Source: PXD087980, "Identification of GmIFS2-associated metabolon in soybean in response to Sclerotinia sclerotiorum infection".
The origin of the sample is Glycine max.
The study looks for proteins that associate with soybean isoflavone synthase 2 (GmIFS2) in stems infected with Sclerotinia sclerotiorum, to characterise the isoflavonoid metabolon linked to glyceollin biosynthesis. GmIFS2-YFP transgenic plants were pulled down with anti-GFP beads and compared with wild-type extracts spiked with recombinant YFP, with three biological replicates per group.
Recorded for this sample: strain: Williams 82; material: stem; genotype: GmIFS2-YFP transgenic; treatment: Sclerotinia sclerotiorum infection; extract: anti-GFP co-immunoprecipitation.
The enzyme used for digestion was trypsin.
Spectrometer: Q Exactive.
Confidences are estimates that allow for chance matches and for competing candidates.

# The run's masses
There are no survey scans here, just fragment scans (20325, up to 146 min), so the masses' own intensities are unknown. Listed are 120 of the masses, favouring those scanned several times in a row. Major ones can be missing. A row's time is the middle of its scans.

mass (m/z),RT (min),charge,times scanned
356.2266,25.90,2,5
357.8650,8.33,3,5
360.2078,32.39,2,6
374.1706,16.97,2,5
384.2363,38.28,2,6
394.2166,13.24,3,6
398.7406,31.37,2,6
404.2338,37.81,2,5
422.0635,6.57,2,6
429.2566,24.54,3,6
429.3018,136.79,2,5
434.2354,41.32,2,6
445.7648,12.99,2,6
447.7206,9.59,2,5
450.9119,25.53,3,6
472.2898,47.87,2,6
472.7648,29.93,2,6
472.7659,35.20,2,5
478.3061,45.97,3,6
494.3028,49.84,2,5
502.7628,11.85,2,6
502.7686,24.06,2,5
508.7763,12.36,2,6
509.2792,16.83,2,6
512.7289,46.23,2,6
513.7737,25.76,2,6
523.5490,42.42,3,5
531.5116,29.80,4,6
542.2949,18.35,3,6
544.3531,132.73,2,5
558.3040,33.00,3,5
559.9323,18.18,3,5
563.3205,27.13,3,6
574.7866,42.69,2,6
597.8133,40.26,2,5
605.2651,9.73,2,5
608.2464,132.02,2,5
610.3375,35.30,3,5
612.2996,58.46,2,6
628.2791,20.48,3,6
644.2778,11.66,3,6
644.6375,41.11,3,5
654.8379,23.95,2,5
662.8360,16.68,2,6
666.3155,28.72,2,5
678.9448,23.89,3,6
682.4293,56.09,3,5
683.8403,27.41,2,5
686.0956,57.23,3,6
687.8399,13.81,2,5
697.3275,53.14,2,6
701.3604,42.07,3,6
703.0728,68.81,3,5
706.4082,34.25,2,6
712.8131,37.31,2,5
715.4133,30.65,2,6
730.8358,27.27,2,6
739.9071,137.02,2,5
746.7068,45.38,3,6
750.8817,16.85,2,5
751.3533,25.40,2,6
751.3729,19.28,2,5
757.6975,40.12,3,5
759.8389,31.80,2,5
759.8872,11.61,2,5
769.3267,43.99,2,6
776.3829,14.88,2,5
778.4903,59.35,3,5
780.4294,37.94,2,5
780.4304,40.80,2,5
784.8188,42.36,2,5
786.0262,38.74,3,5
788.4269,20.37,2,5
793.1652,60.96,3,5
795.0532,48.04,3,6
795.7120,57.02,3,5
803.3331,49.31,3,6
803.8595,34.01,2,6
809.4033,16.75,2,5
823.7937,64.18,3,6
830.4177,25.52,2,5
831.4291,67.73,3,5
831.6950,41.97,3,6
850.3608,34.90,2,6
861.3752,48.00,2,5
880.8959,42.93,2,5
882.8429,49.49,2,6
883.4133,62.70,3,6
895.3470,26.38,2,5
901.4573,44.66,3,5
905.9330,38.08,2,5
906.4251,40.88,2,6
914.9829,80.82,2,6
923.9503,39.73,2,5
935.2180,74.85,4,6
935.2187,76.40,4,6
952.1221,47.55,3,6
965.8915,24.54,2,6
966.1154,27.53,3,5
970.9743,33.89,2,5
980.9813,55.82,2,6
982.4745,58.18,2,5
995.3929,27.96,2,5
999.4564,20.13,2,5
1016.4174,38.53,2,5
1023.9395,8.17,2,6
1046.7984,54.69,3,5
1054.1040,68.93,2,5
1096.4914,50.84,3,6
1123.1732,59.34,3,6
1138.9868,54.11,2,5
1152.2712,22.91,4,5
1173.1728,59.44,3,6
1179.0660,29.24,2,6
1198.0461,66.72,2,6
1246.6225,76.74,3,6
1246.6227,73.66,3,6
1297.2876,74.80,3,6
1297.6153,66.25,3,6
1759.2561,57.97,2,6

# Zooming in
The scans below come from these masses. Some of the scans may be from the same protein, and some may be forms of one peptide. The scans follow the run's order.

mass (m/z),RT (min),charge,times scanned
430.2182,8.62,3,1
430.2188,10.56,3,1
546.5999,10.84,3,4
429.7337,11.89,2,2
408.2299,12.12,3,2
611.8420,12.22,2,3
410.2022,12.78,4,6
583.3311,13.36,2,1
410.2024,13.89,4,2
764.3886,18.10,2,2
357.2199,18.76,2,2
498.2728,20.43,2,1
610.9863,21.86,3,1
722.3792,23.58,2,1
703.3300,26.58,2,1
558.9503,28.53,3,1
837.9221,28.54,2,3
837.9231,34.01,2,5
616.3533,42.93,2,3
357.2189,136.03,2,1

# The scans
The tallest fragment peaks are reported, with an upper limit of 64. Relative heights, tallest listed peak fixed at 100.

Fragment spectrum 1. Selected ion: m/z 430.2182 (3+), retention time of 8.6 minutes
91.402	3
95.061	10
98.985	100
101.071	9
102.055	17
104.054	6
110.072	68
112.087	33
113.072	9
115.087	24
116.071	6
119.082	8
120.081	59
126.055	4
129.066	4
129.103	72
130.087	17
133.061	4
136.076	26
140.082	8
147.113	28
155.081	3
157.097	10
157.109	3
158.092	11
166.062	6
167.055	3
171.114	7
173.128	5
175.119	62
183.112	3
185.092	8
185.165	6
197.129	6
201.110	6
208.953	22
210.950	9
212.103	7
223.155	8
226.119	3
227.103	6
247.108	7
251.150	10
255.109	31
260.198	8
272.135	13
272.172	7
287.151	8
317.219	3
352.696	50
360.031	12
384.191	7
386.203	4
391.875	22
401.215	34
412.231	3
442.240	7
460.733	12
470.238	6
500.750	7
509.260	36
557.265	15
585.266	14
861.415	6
Ions assigned:
102.06 → imm(E)
112.09 → imm(R-NH3)
120.08 → imm(F)
157.11 → y1-H2O
158.09 → y1-NH3
175.12 → y1
201.11 → y3^2+
255.11 → b2-NH3
272.14 → b2
352.70 → y5^2+
384.19 → y3-NH3
391.88 → y9^3+
401.22 → y3
460.73 → y7^2+
470.24 → internal RPSE
500.75 → y8-NH3^2+
509.26 → y8^2+
557.27 → a5
585.27 → b5
First choice: DRPSEFRPER [confident]
Source protein: 2-hydroxyisoflavanone synthase (IFS2, Q9SWR5)

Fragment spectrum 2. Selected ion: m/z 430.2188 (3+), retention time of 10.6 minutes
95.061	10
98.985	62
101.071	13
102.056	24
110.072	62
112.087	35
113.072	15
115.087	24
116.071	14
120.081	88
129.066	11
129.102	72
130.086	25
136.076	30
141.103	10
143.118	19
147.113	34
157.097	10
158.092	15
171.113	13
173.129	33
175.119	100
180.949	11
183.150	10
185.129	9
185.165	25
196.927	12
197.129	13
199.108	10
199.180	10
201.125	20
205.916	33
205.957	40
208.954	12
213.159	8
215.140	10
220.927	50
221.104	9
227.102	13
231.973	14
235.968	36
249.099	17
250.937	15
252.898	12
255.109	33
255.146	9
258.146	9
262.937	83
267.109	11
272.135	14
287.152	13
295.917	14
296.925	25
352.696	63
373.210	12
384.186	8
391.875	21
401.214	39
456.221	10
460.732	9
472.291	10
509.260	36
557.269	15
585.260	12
The same precursor as scan 1, but 2 min later. Recurring here: scan 1's b2, b5, y1, y3, y5^2+, y7^2+, y8^2+ and y9^3+.
Ions assigned:
102.06 → imm(E)
112.09 → imm(R-NH3)
120.08 → imm(F)
158.09 → y1-NH3
175.12 → y1
255.11 → b2-NH3
272.14 → b2
352.70 → y5^2+
384.19 → y3-NH3
391.88 → y9^3+
401.21 → y3
456.22 → b4
460.73 → y7^2+
509.26 → y8^2+
557.27 → a5
585.26 → b5
First choice: DRPSEFRPER [confident]
Source protein: 2-hydroxyisoflavanone synthase (IFS2, Q9SWR5)

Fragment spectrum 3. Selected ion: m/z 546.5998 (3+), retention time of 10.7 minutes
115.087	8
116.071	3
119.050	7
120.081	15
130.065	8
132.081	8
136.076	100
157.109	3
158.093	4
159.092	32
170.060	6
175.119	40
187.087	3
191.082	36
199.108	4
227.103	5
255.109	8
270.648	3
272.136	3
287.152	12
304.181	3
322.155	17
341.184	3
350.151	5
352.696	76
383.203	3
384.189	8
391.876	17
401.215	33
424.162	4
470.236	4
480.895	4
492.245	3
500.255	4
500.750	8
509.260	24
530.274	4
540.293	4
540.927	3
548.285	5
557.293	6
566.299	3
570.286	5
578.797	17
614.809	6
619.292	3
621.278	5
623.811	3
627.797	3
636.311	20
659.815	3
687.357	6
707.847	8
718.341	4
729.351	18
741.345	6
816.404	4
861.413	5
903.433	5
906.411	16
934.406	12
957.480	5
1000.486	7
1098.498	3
Relative to scan 2, the neutral mass is about 349.14 Da heavier. The peaks in common include scan 2's y1, y3, y5^2+, y8^2+ and y9^3+. Shifted by that mass: that scan's b2 to 621.28 (b4 here), b5 to 934.41 (b7 here).
Ions assigned:
120.08 → imm(F)
136.08 → imm(Y)
157.11 → y1-H2O
158.09 → y1-NH3
159.09 → imm(W)
175.12 → y1
199.11 → internal PE-CO
227.10 → internal PE
270.65 → y4-NH3^2+
272.14 → internal DR
322.16 → a2
350.15 → b2
352.70 → y5^2+
383.20 → y3-H2O
384.19 → y3-NH3
391.88 → y9^3+
401.22 → y3
470.24 → internal RPSE
492.25 → y11^3+
500.26 → y8-H2O^2+
500.75 → y8-NH3^2+
509.26 → y8^2+
530.27 → internal EFRP
540.29 → y4-NH3
540.93 → p-NH3^3+
578.80 → y9-NH3^2+
619.29 → b9^2+
621.28 → b4
636.31 → y10-NH3^2+
687.36 → y5-NH3
729.35 → y11-NH3^2+
816.40 → y6-NH3
903.43 → y7-NH3
906.41 → a7
934.41 → b7
1000.49 → y8-NH3
First choice: YWDRPSEFRPER [confident]
Source protein: 2-hydroxyisoflavanone synthase (IFS2, Q9SWR5)

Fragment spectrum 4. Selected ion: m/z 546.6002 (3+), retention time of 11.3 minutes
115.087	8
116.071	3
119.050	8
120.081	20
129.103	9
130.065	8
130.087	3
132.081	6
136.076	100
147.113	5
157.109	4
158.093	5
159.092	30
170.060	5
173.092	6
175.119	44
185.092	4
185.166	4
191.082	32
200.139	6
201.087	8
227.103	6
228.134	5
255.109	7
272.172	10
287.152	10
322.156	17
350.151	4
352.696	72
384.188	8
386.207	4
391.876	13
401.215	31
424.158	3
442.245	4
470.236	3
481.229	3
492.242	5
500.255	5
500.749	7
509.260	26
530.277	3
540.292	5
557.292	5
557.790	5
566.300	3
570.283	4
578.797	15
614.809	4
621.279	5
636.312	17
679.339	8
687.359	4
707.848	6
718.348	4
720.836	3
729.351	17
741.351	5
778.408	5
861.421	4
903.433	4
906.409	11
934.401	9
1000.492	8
Same precursor as scan 3. Shared peaks include scan 3's b4, b7, y1, y3, y5^2+, y8^2+, y9^3+ and y11^3+.
Ions assigned:
120.08 → imm(F)
136.08 → imm(Y)
157.11 → y1-H2O
158.09 → y1-NH3
159.09 → imm(W)
175.12 → y1
185.09 → internal PS
227.10 → internal PE
322.16 → a2
350.15 → b2
352.70 → y5^2+
384.19 → y3-NH3
391.88 → y9^3+
401.22 → y3
470.24 → internal RPSE
492.24 → y11^3+
500.26 → y8-H2O^2+
500.75 → y8-NH3^2+
509.26 → y8^2+
530.28 → internal EFRP
540.29 → y4-NH3
578.80 → y9-NH3^2+
621.28 → b4
636.31 → y10-NH3^2+
687.36 → y5-NH3
729.35 → y11-NH3^2+
903.43 → y7-NH3
906.41 → a7
934.40 → b7
1000.49 → y8-NH3
First choice: YWDRPSEFRPER [fairly confident]
Source protein: 2-hydroxyisoflavanone synthase (IFS2, Q9SWR5)

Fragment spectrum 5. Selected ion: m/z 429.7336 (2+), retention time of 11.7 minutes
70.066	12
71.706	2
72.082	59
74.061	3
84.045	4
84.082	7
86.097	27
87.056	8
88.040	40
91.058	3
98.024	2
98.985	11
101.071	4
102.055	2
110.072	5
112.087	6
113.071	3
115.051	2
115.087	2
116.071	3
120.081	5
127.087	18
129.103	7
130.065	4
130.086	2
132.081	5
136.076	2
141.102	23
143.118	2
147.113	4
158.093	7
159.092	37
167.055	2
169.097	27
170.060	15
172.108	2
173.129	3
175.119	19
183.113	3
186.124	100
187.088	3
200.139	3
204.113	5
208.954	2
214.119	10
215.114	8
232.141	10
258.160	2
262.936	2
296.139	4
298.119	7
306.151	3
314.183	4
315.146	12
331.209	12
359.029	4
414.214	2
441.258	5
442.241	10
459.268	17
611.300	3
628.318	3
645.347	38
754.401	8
Ions assigned:
72.08 → imm(V)
84.05 → imm(Q-NH3)
87.06 → a1
101.07 → imm(Q)
112.09 → imm(R-NH3)
158.09 → y1-NH3
159.09 → imm(W)
175.12 → y1
186.12 → a2
214.12 → b2
215.11 → y2-NH3
232.14 → y2
314.18 → y3-NH3
315.15 → internal WQ
331.21 → y3
414.21 → internal VWQ
441.26 → y4-H2O
442.24 → y4-NH3
459.27 → y4
628.32 → y5-NH3
645.35 → y5
First choice: NVWQVGR [confident]
Source protein: 2-hydroxyisoflavanone synthase (IFS2, Q9SWR5)

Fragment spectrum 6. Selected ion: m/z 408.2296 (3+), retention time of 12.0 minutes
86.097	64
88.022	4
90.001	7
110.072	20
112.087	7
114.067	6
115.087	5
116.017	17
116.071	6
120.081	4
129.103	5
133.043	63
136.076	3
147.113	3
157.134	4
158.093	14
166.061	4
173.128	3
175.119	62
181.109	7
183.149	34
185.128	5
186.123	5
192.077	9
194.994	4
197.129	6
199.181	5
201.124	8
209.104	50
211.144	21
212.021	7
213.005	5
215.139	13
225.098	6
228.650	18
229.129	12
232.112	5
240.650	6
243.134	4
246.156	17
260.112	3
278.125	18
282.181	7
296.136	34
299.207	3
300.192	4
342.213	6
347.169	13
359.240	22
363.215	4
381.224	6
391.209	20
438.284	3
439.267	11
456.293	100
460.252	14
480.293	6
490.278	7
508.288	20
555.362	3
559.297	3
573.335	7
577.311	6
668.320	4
Ions assigned:
86.10 → imm(L/I)
110.07 → imm(H)
112.09 → imm(R-NH3)
133.04 → imm(C(cam))
157.13 → internal LA-CO
158.09 → y1-NH3
173.13 → internal SL-CO
175.12 → y1
181.11 → a2
183.15 → internal PL-CO
185.13 → internal LA
197.13 → internal VP
201.12 → internal SL
209.10 → b2
211.14 → internal PL
225.10 → internal HS
228.65 → y4^2+
229.13 → y2-NH3
246.16 → y2
278.13 → b3-H2O
282.18 → internal PLA
296.14 → b3
300.19 → internal SLV
342.21 → y3-NH3
359.24 → y3
391.21 → b4-H2O
438.28 → y4-H2O
439.27 → y4-NH3
456.29 → y4
480.29 → a5
490.28 → b5-H2O
508.29 → b5
555.36 → y5
668.32 → b6
First choice: AHSLVC[Carbamidomethyl]VPLAR [confident]
Source protein: 2-hydroxyisoflavanone synthase (IFS2, Q9SWR5)

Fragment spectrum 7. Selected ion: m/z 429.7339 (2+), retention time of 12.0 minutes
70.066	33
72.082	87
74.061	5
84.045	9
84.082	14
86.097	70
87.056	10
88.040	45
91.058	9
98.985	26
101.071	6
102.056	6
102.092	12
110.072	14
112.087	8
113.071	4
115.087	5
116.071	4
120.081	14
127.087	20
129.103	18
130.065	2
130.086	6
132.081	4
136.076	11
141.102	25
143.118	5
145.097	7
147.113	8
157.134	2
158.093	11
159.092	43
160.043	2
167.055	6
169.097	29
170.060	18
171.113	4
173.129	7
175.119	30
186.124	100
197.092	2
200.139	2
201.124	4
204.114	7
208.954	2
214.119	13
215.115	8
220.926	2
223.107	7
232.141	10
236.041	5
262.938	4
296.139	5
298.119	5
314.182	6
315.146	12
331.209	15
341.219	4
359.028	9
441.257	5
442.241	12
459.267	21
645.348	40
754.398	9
The same precursor as scan 5 and at about the same time. Shared peaks include that scan's b2, y1, y2, y3, y4 and y5.
Ions assigned:
72.08 → imm(V)
84.05 → imm(Q-NH3)
87.06 → a1
101.07 → imm(Q)
112.09 → imm(R-NH3)
158.09 → y1-NH3
159.09 → imm(W)
175.12 → y1
186.12 → a2
197.09 → b2-NH3
214.12 → b2
215.12 → y2-NH3
232.14 → y2
314.18 → y3-NH3
315.15 → internal WQ
331.21 → y3
441.26 → y4-H2O
442.24 → y4-NH3
459.27 → y4
645.35 → y5
First choice: NVWQVGR [confident]
Source protein: 2-hydroxyisoflavanone synthase (IFS2, Q9SWR5)

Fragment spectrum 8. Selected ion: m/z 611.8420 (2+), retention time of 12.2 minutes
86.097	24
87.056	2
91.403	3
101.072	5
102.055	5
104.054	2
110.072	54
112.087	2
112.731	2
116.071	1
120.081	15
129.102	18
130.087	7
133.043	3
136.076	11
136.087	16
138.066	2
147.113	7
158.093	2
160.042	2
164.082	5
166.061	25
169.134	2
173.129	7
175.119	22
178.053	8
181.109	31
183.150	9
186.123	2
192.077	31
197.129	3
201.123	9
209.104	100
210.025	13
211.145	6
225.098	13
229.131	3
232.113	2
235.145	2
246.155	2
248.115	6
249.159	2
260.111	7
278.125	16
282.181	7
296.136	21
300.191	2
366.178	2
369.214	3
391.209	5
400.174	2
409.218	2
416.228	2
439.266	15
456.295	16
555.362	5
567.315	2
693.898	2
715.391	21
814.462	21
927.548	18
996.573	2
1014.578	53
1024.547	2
The same neutral mass as scan 6, in a different charge state and at about the same time. Shared peaks include scan 6's b2, b3, y1, y2, y4 and y5.
Ions assigned:
86.10 → imm(L/I)
110.07 → imm(H)
112.09 → imm(R-NH3)
133.04 → imm(C(cam))
158.09 → y1-NH3
169.13 → internal VP-CO
173.13 → internal SL-CO
175.12 → y1
181.11 → a2
183.15 → internal PL-CO
197.13 → internal VP
201.12 → internal SL
209.10 → b2
211.15 → internal PL
225.10 → internal HS
229.13 → y2-NH3
246.16 → y2
278.13 → b3-H2O
282.18 → internal PLA
296.14 → b3
300.19 → internal SLV
391.21 → b4-H2O
409.22 → b4
439.27 → y4-NH3
456.30 → y4
555.36 → y5
567.32 → y10-H2O^2+
715.39 → y6
814.46 → y7
927.55 → y8
996.57 → y9-H2O
1014.58 → y9
First choice: AHSLVC[Carbamidomethyl]VPLAR [confident]
Source protein: 2-hydroxyisoflavanone synthase (IFS2, Q9SWR5)

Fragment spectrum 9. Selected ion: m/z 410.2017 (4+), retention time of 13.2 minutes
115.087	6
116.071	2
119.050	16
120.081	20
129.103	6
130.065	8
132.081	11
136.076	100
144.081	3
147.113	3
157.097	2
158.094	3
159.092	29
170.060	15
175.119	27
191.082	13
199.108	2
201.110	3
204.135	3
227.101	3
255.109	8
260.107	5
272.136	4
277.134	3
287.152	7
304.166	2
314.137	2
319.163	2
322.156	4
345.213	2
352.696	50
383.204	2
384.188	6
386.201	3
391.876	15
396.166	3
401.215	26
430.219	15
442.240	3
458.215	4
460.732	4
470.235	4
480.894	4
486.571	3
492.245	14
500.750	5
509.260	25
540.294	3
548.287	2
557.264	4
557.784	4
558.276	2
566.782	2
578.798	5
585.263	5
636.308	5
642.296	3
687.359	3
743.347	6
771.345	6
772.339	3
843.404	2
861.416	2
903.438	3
Same neutral mass as scan 3, at another charge, but 2 min later. Shared peaks include scan 3's y1, y3, y5^2+, y8^2+, y9^3+ and y11^3+.
Ions assigned:
120.08 → imm(F)
136.08 → imm(Y)
158.09 → y1-NH3
159.09 → imm(W)
175.12 → y1
199.11 → internal PE-CO
201.11 → y3^2+
227.10 → internal PE
272.14 → internal DR
304.17 → y2
314.14 → internal PSE
322.16 → a2
352.70 → y5^2+
383.20 → y3-H2O
384.19 → y3-NH3
391.88 → y9^3+
401.22 → y3
430.22 → y10^3+
458.22 → internal WDR
460.73 → y7^2+
470.24 → internal RPSE
492.25 → y11^3+
500.75 → y8-NH3^2+
509.26 → y8^2+
540.29 → y4-NH3
578.80 → y9-NH3^2+
636.31 → y10-NH3^2+
687.36 → y5-NH3
903.44 → y7-NH3
First choice: YWDRPSEFRPER [confident]
Source protein: 2-hydroxyisoflavanone synthase (IFS2, Q9SWR5)

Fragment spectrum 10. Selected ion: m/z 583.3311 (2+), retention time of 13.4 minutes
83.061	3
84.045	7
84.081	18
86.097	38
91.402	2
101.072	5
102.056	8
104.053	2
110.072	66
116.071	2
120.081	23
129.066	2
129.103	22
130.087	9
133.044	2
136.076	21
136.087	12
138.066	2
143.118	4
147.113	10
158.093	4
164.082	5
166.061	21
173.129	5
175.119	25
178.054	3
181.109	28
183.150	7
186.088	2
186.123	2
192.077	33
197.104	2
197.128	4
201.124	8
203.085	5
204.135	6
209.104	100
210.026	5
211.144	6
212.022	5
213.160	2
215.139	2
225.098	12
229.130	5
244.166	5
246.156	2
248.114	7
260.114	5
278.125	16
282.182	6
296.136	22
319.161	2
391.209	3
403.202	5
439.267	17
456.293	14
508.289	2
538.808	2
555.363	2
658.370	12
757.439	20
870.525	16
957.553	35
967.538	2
Against scan 6, this peptide measures about 57.02 Da lighter. Recurring here: scan 6's b2, b3, b5, y1, y2, y4 and y5.
Ions assigned:
86.10 → imm(L/I)
110.07 → imm(H)
158.09 → y1-NH3
173.13 → internal SL-CO
175.12 → y1
181.11 → a2
183.15 → internal PL-CO
197.10 → internal HS-CO
197.13 → internal VP
201.12 → internal SL
203.09 → internal VC
209.10 → b2
211.14 → internal PL
213.16 → internal LV
225.10 → internal HS
229.13 → y2-NH3
246.16 → y2
278.13 → b3-H2O
282.18 → internal PLA
296.14 → b3
391.21 → b4-H2O
403.20 → internal SLVC
439.27 → y4-NH3
456.29 → y4
508.29 → b5
538.81 → y10-H2O^2+
555.36 → y5
658.37 → y6
757.44 → y7
870.53 → y8
957.55 → y9
First choice: AHSLVCVPLAR [confident]
Source protein: 2-hydroxyisoflavanone synthase (IFS2, Q9SWR5)

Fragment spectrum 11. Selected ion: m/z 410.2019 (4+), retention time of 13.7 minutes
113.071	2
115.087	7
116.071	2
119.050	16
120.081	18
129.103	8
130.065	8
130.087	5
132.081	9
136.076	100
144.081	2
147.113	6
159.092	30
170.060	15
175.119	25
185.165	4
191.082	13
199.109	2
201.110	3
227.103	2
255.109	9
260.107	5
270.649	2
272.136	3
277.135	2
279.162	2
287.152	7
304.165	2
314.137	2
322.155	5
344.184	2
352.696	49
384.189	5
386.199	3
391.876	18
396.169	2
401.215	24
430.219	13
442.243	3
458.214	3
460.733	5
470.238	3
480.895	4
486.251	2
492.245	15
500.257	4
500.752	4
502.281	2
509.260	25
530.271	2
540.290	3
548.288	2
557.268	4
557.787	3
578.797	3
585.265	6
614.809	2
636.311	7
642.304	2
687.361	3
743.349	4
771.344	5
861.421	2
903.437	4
Same neutral mass as scan 4, at another charge, but 2 min later. Recurring here: scan 4's y1, y3, y5^2+, y8^2+, y9^3+ and y11^3+.
Ions assigned:
120.08 → imm(F)
136.08 → imm(Y)
159.09 → imm(W)
175.12 → y1
199.11 → internal PE-CO
201.11 → y3^2+
227.10 → internal PE
270.65 → y4-NH3^2+
272.14 → internal DR
279.16 → y4^2+
304.17 → y2
314.14 → internal PSE
322.16 → a2
344.18 → y5-NH3^2+
352.70 → y5^2+
384.19 → y3-NH3
391.88 → y9^3+
401.22 → y3
430.22 → y10^3+
458.21 → internal WDR
460.73 → y7^2+
470.24 → internal RPSE
492.25 → y11^3+
500.26 → y8-H2O^2+
509.26 → y8^2+
530.27 → internal EFRP
540.29 → y4-NH3
578.80 → y9-NH3^2+
636.31 → y10-NH3^2+
687.36 → y5-NH3
903.44 → y7-NH3
First choice: YWDRPSEFRPER [confident]
Source protein: 2-hydroxyisoflavanone synthase (IFS2, Q9SWR5)

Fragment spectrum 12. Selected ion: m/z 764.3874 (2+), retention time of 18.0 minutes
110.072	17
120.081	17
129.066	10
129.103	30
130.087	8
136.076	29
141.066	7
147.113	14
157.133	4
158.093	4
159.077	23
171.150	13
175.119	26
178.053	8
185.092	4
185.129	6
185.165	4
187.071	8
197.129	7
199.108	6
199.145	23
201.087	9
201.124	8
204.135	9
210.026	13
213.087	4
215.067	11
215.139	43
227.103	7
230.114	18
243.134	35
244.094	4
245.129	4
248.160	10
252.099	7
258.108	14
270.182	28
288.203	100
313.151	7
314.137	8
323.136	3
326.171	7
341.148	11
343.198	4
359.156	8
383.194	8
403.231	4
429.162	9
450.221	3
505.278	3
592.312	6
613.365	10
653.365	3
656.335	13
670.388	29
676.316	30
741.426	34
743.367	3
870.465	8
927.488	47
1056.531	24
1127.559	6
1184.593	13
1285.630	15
Ions assigned:
129.07 → internal GA
141.07 → internal TG-H2O
158.09 → y1-NH3
159.08 → internal TG
175.12 → y1
187.07 → internal EG
201.09 → internal AE
215.14 → a2
230.11 → internal TGA
243.13 → b2
258.11 → internal GAE
288.20 → y2
326.17 → b3-H2O
359.16 → internal ETGA
383.19 → b4-H2O
403.23 → y3
613.37 → y5
653.37 → y6-NH3
670.39 → y6
741.43 → y7
870.47 → y8
927.49 → y9
1056.53 → y10
1127.56 → y11
1184.59 → y12
1285.63 → y13
First choice: LETGAEGEAGPLDLR [confident]
Source protein: 2-hydroxyisoflavanone synthase (IFS2, Q9SWR5)

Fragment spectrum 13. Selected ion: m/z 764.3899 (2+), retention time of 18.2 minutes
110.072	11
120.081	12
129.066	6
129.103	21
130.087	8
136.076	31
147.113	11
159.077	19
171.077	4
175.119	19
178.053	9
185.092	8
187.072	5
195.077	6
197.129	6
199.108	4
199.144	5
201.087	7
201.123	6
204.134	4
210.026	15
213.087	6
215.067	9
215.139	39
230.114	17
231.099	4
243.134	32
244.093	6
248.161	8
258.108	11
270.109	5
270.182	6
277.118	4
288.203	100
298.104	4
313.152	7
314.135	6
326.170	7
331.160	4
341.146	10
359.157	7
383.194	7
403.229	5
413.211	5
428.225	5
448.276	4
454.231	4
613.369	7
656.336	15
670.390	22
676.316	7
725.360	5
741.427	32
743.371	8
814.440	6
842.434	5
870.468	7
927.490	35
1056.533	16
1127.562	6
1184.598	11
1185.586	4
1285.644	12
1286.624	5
Same precursor as scan 12 and at about the same time. Recurring here: scan 12's y6, y7, y8, y9, y10, y11, y12 and y13.
Ions assigned:
129.07 → internal GA
159.08 → internal TG
175.12 → y1
187.07 → internal EG
201.09 → internal AE
213.09 → internal ET-H2O
215.14 → a2
230.11 → internal TGA
231.10 → internal ET
243.13 → b2
258.11 → internal GAE
288.20 → y2
326.17 → b3-H2O
359.16 → internal ETGA
383.19 → b4-H2O
403.23 → y3
454.23 → b5-H2O
613.37 → y5
670.39 → y6
741.43 → y7
870.47 → y8
927.49 → y9
1056.53 → y10
1127.56 → y11
1184.60 → y12
1285.64 → y13
First choice: LETGAEGEAGPLDLR [confident]
Source protein: 2-hydroxyisoflavanone synthase (IFS2, Q9SWR5)

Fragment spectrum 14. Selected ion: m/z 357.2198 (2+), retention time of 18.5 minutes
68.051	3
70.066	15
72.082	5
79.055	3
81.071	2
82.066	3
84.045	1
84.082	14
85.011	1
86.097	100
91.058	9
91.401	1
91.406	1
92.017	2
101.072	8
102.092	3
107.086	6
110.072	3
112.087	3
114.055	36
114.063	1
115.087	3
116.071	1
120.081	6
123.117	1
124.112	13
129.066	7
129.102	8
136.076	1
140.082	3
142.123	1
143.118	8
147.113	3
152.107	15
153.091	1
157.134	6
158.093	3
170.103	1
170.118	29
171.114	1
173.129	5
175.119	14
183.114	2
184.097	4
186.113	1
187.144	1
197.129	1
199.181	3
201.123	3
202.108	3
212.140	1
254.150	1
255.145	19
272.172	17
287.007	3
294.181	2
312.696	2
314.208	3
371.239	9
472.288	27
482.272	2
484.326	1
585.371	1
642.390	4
Ions assigned:
70.07 → imm(P)
72.08 → imm(V)
86.10 → imm(L/I)
101.07 → a2
112.09 → imm(R-NH3)
129.07 → b2
143.12 → internal GL-CO
158.09 → y1-NH3
171.11 → internal GL
173.13 → internal TV-CO
175.12 → y1
183.11 → internal TV-H2O
197.13 → internal VP
201.12 → internal TV
255.15 → y2-NH3
272.17 → y2
312.70 → y6-H2O^2+
314.21 → internal LTV
371.24 → y3
472.29 → y4
585.37 → y5
642.39 → y6
First choice: AGLTVPR [confident]
Source protein: 2-hydroxyisoflavanone synthase (IFS2, Q9SWR5)

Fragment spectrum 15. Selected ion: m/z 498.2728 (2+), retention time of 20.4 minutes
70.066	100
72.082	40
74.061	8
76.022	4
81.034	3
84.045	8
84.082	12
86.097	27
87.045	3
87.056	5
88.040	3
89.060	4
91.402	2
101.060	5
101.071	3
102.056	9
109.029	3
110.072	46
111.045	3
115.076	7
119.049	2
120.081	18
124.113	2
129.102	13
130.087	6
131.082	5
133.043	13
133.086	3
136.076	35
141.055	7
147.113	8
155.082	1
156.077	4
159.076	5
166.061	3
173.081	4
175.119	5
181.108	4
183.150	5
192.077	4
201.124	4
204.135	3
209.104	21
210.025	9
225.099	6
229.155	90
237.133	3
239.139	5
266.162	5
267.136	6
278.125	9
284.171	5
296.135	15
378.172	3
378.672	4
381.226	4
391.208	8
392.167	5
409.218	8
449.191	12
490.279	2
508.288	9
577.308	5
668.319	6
Against scan 10, this peptide measures about 170.12 Da lighter. Recurring here: scan 10's b2, b3 and b5.
Ions assigned:
70.07 → imm(P)
72.08 → imm(V)
86.10 → imm(L/I)
110.07 → imm(H)
133.04 → imm(C(cam))
181.11 → a2
201.12 → internal SL
209.10 → b2
225.10 → internal HS
229.16 → y2
278.13 → b3-H2O
296.14 → b3
381.23 → a4
391.21 → b4-H2O
409.22 → b4
490.28 → b5-H2O
508.29 → b5
668.32 → b6
First choice: AHSLVC[Carbamidomethyl]VPL [confident]
Source protein: 2-hydroxyisoflavanone synthase (IFS2, Q9SWR5)

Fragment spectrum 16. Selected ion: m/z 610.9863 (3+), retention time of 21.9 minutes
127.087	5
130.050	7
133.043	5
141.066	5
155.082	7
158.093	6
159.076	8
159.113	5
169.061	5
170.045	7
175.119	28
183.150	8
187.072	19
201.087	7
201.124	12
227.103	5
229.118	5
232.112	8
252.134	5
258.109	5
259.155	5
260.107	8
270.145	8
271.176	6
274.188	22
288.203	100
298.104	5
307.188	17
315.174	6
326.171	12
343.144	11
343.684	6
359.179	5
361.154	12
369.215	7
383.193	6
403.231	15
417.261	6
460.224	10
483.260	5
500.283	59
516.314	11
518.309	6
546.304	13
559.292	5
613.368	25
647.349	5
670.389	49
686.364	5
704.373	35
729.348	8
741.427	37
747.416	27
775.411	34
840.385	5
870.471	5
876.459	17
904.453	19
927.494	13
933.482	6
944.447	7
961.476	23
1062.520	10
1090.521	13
Relative to scan 13, the neutral mass is about 303.17 Da heavier. Recurring here: scan 13's y1, y2, y3, y5, y6, y7, y8 and y9. Moved by the same mass: scan 13's b2 to 546.30 (b4 here).
Ions assigned:
127.09 → internal GP-CO
141.07 → internal TG-H2O
155.08 → internal GP
158.09 → y1-NH3
159.08 → internal TG
169.06 → internal EG-H2O
175.12 → y1
187.07 → internal EG
201.09 → internal AE
201.12 → internal LD-CO
229.12 → internal LD
258.11 → internal GAE
271.18 → y2-NH3
288.20 → y2
307.19 → y5^2+
315.17 → b5-H2O^2+
326.17 → internal PLD
343.68 → b6-H2O^2+
383.19 → internal GPLD
403.23 → y3
417.26 → b3
516.31 → y4
518.31 → a4
546.30 → b4
613.37 → y5
647.35 → b5
670.39 → y6
686.36 → b6-H2O
704.37 → b6
741.43 → y7
747.42 → a7
775.41 → b7
870.47 → y8
876.46 → a8
904.45 → b8
927.49 → y9
933.48 → a9
944.45 → b9-NH3
961.48 → b9
1062.52 → a10
1090.52 → b10
First choice: RFLETGAEGEAGPLDLR [confident]
Source protein: 2-hydroxyisoflavanone synthase (IFS2, Q9SWR5)

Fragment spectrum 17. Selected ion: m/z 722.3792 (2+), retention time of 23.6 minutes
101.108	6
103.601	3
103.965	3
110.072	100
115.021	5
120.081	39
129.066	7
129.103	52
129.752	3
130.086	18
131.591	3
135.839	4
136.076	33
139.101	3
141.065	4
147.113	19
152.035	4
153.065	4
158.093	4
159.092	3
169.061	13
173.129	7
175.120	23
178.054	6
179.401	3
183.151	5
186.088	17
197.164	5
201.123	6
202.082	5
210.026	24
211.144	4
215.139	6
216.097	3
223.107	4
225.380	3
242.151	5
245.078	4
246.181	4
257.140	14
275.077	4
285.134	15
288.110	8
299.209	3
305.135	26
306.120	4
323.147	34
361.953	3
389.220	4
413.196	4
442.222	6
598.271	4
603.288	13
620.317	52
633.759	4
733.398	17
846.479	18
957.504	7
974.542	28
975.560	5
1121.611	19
Ions assigned:
110.07 → imm(H)
120.08 → imm(F)
158.09 → a2
169.06 → b2-NH3
175.12 → y1
183.15 → internal LP-CO
186.09 → b2
202.08 → internal GSG
211.14 → internal LP
242.15 → internal QL
257.14 → internal HF-CO
285.13 → internal HF
305.14 → b3-H2O
306.12 → b3-NH3
323.15 → b3
389.22 → internal FQL
413.20 → internal QHF
598.27 → b5
603.29 → y6-NH3
620.32 → y6
733.40 → y7
846.48 → y8
957.50 → y9-NH3
974.54 → y9
1121.61 → y10
First choice: GQHFQLLPFGSGR [confident]
Source protein: 2-hydroxyisoflavanone synthase (IFS2, Q9SWR5)

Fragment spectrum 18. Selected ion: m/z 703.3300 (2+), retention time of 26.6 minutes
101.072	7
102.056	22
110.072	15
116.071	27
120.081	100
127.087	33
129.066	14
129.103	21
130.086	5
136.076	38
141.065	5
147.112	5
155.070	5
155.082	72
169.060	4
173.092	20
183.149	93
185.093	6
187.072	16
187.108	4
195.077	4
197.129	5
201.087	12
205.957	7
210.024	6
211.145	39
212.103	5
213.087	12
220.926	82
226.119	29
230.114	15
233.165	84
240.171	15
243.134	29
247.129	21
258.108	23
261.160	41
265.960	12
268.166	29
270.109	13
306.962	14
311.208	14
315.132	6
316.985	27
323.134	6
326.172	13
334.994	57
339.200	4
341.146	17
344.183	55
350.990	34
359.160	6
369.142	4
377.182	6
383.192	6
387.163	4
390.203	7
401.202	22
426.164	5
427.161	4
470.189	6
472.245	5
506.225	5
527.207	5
Ions assigned:
102.06 → imm(E)
120.08 → imm(F)
212.10 → internal TGA-H2O
226.12 → internal AGP
230.11 → internal TGA
233.17 → a2
247.13 → y2
258.11 → internal GAE
261.16 → b2
268.17 → internal GPL
315.13 → internal GAEG
326.17 → y3-H2O
339.20 → internal AGPL
344.18 → y3
383.19 → y4-H2O
390.20 → b3
401.20 → y4
472.25 → y5
First choice: FLETGAEGEAGPLD [leaning]
Source protein: 2-hydroxyisoflavanone synthase (IFS2, Q9SWR5), if the peptide is right

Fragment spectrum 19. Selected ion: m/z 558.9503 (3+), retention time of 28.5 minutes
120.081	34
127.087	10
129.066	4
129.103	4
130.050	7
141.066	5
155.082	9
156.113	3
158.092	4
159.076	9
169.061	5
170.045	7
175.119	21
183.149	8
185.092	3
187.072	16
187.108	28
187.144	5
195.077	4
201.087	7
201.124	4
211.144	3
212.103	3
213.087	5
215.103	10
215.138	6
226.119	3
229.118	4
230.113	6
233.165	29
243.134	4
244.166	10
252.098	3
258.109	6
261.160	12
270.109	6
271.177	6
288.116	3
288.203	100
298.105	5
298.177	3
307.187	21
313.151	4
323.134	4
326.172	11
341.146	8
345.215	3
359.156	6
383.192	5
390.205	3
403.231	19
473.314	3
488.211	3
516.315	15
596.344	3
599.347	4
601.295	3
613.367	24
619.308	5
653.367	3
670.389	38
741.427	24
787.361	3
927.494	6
Against scan 13, the neutral mass is about 147.06 Da heavier. Recurring here: that scan's y1, y2, y3, y5, y6, y7 and y9. Shifted by that mass: scan 13's b2 to 390.21 (b3 here).
Ions assigned:
120.08 → imm(F)
127.09 → internal GP-CO
129.07 → internal GA
141.07 → internal TG-H2O
155.08 → internal GP
158.09 → y1-NH3
159.08 → internal TG
169.06 → internal EG-H2O
175.12 → y1
183.15 → internal PL-CO
187.07 → internal EG
201.09 → internal AE
201.12 → internal LD-CO
211.14 → internal PL
212.10 → internal TGA-H2O
215.14 → internal LE-CO
226.12 → internal AGP
229.12 → internal LD
230.11 → internal TGA
233.17 → a2
243.13 → internal LE
258.11 → internal GAE
261.16 → b2
271.18 → y2-NH3
288.20 → y2
307.19 → y5^2+
326.17 → internal PLD
359.16 → internal ETGA
383.19 → internal GPLD
390.21 → b3
403.23 → y3
516.32 → y4
596.34 → y5-NH3
601.30 → b6-H2O
613.37 → y5
619.31 → b6
653.37 → y6-NH3
670.39 → y6
741.43 → y7
787.36 → b8-H2O
927.49 → y9
First choice: FLETGAEGEAGPLDLR [confident]
Source protein: 2-hydroxyisoflavanone synthase (IFS2, Q9SWR5)

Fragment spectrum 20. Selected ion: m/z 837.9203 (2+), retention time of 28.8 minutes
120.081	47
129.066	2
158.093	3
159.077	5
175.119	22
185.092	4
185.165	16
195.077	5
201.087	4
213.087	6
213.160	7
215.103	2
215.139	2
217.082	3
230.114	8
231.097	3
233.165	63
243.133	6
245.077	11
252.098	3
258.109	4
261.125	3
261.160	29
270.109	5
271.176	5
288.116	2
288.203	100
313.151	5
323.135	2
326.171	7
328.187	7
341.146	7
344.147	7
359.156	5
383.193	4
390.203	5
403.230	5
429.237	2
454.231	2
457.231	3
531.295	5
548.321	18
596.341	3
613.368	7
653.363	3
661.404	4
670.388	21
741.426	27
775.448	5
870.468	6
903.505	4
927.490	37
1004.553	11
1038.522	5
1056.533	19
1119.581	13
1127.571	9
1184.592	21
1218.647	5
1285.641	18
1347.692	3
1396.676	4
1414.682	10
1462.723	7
The same neutral mass as scan 19, in a different charge state and at about the same time. Recurring here: that scan's b3, y1, y2, y3, y5, y6, y7 and y9.
Ions assigned:
120.08 → imm(F)
129.07 → internal GA
158.09 → y1-NH3
159.08 → internal TG
175.12 → y1
201.09 → internal AE
213.09 → internal ET-H2O
215.14 → internal LE-CO
230.11 → internal TGA
231.10 → internal ET
233.17 → a2
243.13 → internal LE
258.11 → internal GAE
261.16 → b2
271.18 → y2-NH3
288.20 → y2
326.17 → internal PLD
359.16 → internal ETGA
383.19 → internal GPLD
390.20 → b3
403.23 → y3
596.34 → y5-NH3
613.37 → y5
653.36 → y6-NH3
670.39 → y6
741.43 → y7
870.47 → y8
927.49 → y9
1038.52 → y10-H2O
1056.53 → y10
1127.57 → y11
1184.59 → y12
1285.64 → y13
1396.68 → y14-H2O
1414.68 → y14
First choice: FLETGAEGEAGPLDLR [confident]
Source protein: 2-hydroxyisoflavanone synthase (IFS2, Q9SWR5)
Probably co-isolated: LVDEVDTQNLPYIR, charge 2, m/z 837.94; its peaks: b2 213.16, b3 328.19, b4 457.23, y4 548.32, y5 661.40, y6 775.45, y7 903.51, y8 1004.55, y9 1119.58, y10 1218.65, y11 1347.69, y12 1462.72

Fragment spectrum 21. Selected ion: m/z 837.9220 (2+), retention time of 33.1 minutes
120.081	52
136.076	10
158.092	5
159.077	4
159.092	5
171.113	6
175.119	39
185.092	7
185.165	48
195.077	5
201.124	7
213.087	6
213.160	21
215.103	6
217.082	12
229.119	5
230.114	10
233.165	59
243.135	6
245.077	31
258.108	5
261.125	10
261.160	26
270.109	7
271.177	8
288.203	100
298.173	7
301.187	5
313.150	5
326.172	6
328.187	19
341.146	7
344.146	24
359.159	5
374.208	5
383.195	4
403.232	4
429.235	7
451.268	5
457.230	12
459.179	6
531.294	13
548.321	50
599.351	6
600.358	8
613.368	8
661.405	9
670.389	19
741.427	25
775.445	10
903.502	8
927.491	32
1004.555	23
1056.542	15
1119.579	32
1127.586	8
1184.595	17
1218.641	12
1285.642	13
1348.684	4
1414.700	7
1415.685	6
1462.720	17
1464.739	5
Same neutral mass as scan 19, at another charge, but 5 min later. The peaks in common include that scan's b2, y1, y2, y3, y5, y6, y7 and y9.
Ions assigned:
120.08 → imm(F)
158.09 → y1-NH3
159.08 → internal TG
175.12 → y1
201.12 → internal LD-CO
229.12 → internal LD
230.11 → internal TGA
233.17 → a2
243.14 → internal LE
258.11 → internal GAE
261.16 → b2
271.18 → y2-NH3
288.20 → y2
326.17 → internal PLD
359.16 → internal ETGA
383.20 → internal GPLD
403.23 → y3
613.37 → y5
670.39 → y6
741.43 → y7
927.49 → y9
1056.54 → y10
1184.60 → y12
1285.64 → y13
First choice: FLETGAEGEAGPLDLR [confident]
Source protein: 2-hydroxyisoflavanone synthase (IFS2, Q9SWR5)
Probably co-isolated: LVDEVDTQNLPYIR, charge 2, m/z 837.94; its peaks: b2 213.16, b3 328.19, y3 451.27, b4 457.23, y4 548.32, y5 661.41, y6 775.45, y7 903.50, y8 1004.56, y9 1119.58, y12 1462.72

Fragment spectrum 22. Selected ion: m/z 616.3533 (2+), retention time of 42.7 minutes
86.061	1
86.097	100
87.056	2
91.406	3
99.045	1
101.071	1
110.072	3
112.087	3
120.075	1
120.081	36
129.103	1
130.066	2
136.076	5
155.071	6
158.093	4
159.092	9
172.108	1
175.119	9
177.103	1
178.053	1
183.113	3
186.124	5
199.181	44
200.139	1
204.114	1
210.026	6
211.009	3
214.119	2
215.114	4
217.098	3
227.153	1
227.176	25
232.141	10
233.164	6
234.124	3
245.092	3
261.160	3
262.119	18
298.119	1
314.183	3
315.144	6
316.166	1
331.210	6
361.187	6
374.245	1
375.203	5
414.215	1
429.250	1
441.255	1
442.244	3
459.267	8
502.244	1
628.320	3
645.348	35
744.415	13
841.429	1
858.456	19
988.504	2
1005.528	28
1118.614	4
Against scan 7, the neutral mass is about 373.24 Da heavier. The peaks in common include scan 7's y1, y2, y3, y4 and y5.
Ions assigned:
86.10 → imm(L/I)
87.06 → imm(N)
101.07 → imm(Q)
112.09 → imm(R-NH3)
120.08 → imm(F)
158.09 → y1-NH3
159.09 → imm(W)
175.12 → y1
186.12 → internal NV-CO
199.18 → a2
214.12 → internal NV
215.11 → y2-NH3
227.18 → b2
232.14 → y2
233.16 → internal LF-CO
234.12 → internal FN-CO
261.16 → internal LF
262.12 → internal FN
314.18 → y3-NH3
315.14 → internal WQ
331.21 → y3
361.19 → internal FNV
374.25 → b3
375.20 → internal LFN
414.22 → internal VWQ
441.26 → y4-H2O
442.24 → y4-NH3
459.27 → y4
628.32 → y5-NH3
645.35 → y5
744.42 → y6
841.43 → y7-NH3
858.46 → y7
988.50 → y8-NH3
1005.53 → y8
1118.61 → y9
First choice: ILFNVWQVGR [confident]
Source protein: 2-hydroxyisoflavanone synthase (IFS2, Q9SWR5)

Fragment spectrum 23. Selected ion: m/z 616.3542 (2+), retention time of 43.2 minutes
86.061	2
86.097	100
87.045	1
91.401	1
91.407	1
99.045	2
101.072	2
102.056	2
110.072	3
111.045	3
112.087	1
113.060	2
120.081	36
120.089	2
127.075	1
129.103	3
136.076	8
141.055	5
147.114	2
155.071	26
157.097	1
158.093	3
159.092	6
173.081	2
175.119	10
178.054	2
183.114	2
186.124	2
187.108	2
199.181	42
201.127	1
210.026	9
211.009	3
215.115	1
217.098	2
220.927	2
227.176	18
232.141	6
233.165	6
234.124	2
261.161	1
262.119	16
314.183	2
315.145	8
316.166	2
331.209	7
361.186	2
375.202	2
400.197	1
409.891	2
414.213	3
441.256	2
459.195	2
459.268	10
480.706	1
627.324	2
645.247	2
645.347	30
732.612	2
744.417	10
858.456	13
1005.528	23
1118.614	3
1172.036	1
The same precursor as scan 22. Shared peaks include scan 22's y2, y3, y4, y5, y6, y7, y8 and y9.
Ions assigned:
86.10 → imm(L/I)
101.07 → imm(Q)
112.09 → imm(R-NH3)
120.08 → imm(F)
129.10 → internal VG-CO
157.10 → internal VG
158.09 → y1-NH3
159.09 → imm(W)
175.12 → y1
199.18 → a2
215.12 → y2-NH3
227.18 → b2
232.14 → y2
233.17 → internal LF-CO
234.12 → internal FN-CO
261.16 → internal LF
262.12 → internal FN
314.18 → y3-NH3
315.15 → internal WQ
331.21 → y3
361.19 → internal FNV
375.20 → internal LFN
400.20 → internal NVW
414.21 → internal VWQ
441.26 → y4-H2O
459.27 → y4
645.35 → y5
744.42 → y6
858.46 → y7
1005.53 → y8
1118.61 → y9
First choice: ILFNVWQVGR [confident]
Source protein: 2-hydroxyisoflavanone synthase (IFS2, Q9SWR5)

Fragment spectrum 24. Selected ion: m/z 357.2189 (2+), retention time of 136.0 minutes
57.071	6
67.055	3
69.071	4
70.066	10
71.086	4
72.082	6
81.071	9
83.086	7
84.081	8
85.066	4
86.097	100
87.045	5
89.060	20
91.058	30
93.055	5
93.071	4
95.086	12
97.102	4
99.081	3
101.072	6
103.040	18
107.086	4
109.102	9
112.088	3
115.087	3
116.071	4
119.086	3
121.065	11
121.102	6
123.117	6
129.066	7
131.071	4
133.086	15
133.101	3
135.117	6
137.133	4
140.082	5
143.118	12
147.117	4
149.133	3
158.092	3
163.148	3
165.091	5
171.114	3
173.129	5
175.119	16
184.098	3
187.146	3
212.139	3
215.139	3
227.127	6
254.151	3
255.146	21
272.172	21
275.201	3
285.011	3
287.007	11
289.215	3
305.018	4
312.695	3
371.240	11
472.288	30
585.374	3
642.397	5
The same precursor as scan 14, but 117 min later. Recurring here: that scan's b2, y1, y2, y3, y4, y5 and y6.
Ions assigned:
70.07 → imm(P)
72.08 → imm(V)
86.10 → imm(L/I)
101.07 → a2
112.09 → imm(R-NH3)
129.07 → b2
143.12 → internal GL-CO
158.09 → y1-NH3
171.11 → internal GL
175.12 → y1
187.15 → internal LT-CO
215.14 → internal LT
255.15 → y2-NH3
272.17 → y2
312.70 → y6-H2O^2+
371.24 → y3
472.29 → y4
585.37 → y5
642.40 → y6
First choice: AGLTVPR [confident]
Source protein: 2-hydroxyisoflavanone synthase (IFS2, Q9SWR5)

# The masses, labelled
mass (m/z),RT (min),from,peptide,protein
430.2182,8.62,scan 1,DRPSEFRPER,IFS2
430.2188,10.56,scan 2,DRPSEFRPER,IFS2
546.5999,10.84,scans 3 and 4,YWDRPSEFRPER,IFS2
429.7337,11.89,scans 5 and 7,NVWQVGR,IFS2
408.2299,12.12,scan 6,AHSLVC[Carbamidomethyl]VPLAR,IFS2
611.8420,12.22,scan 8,AHSLVC[Carbamidomethyl]VPLAR,IFS2
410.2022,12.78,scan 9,YWDRPSEFRPER,IFS2
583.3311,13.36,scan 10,AHSLVCVPLAR,IFS2
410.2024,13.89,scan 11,YWDRPSEFRPER,IFS2
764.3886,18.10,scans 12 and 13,LETGAEGEAGPLDLR,IFS2
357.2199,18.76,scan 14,AGLTVPR,IFS2
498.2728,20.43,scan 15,AHSLVC[Carbamidomethyl]VPL,IFS2
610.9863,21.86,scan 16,RFLETGAEGEAGPLDLR,IFS2
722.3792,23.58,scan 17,GQHFQLLPFGSGR,IFS2
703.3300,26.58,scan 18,FLETGAEGEAGPLD (uncertain),"IFS2, if the peptide is right"
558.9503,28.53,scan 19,FLETGAEGEAGPLDLR,IFS2
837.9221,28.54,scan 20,FLETGAEGEAGPLDLR,IFS2
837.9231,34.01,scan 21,FLETGAEGEAGPLDLR,IFS2
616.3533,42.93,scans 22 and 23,ILFNVWQVGR,IFS2
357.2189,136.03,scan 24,AGLTVPR,IFS2

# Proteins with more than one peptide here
- Scans 1, 2, 3, 4, 5, 6, 7, 8, 9, 10, 11, 12, 13, 14, 15, 16, 17, 19, 20, 21, 22, 23 and 24: 11 peptides of 2-hydroxyisoflavanone synthase (IFS2, Q9SWR5). These scans cover residues 393-402, 406-446 and 495-512 of its 521 residues. Scan 18 may belong here too.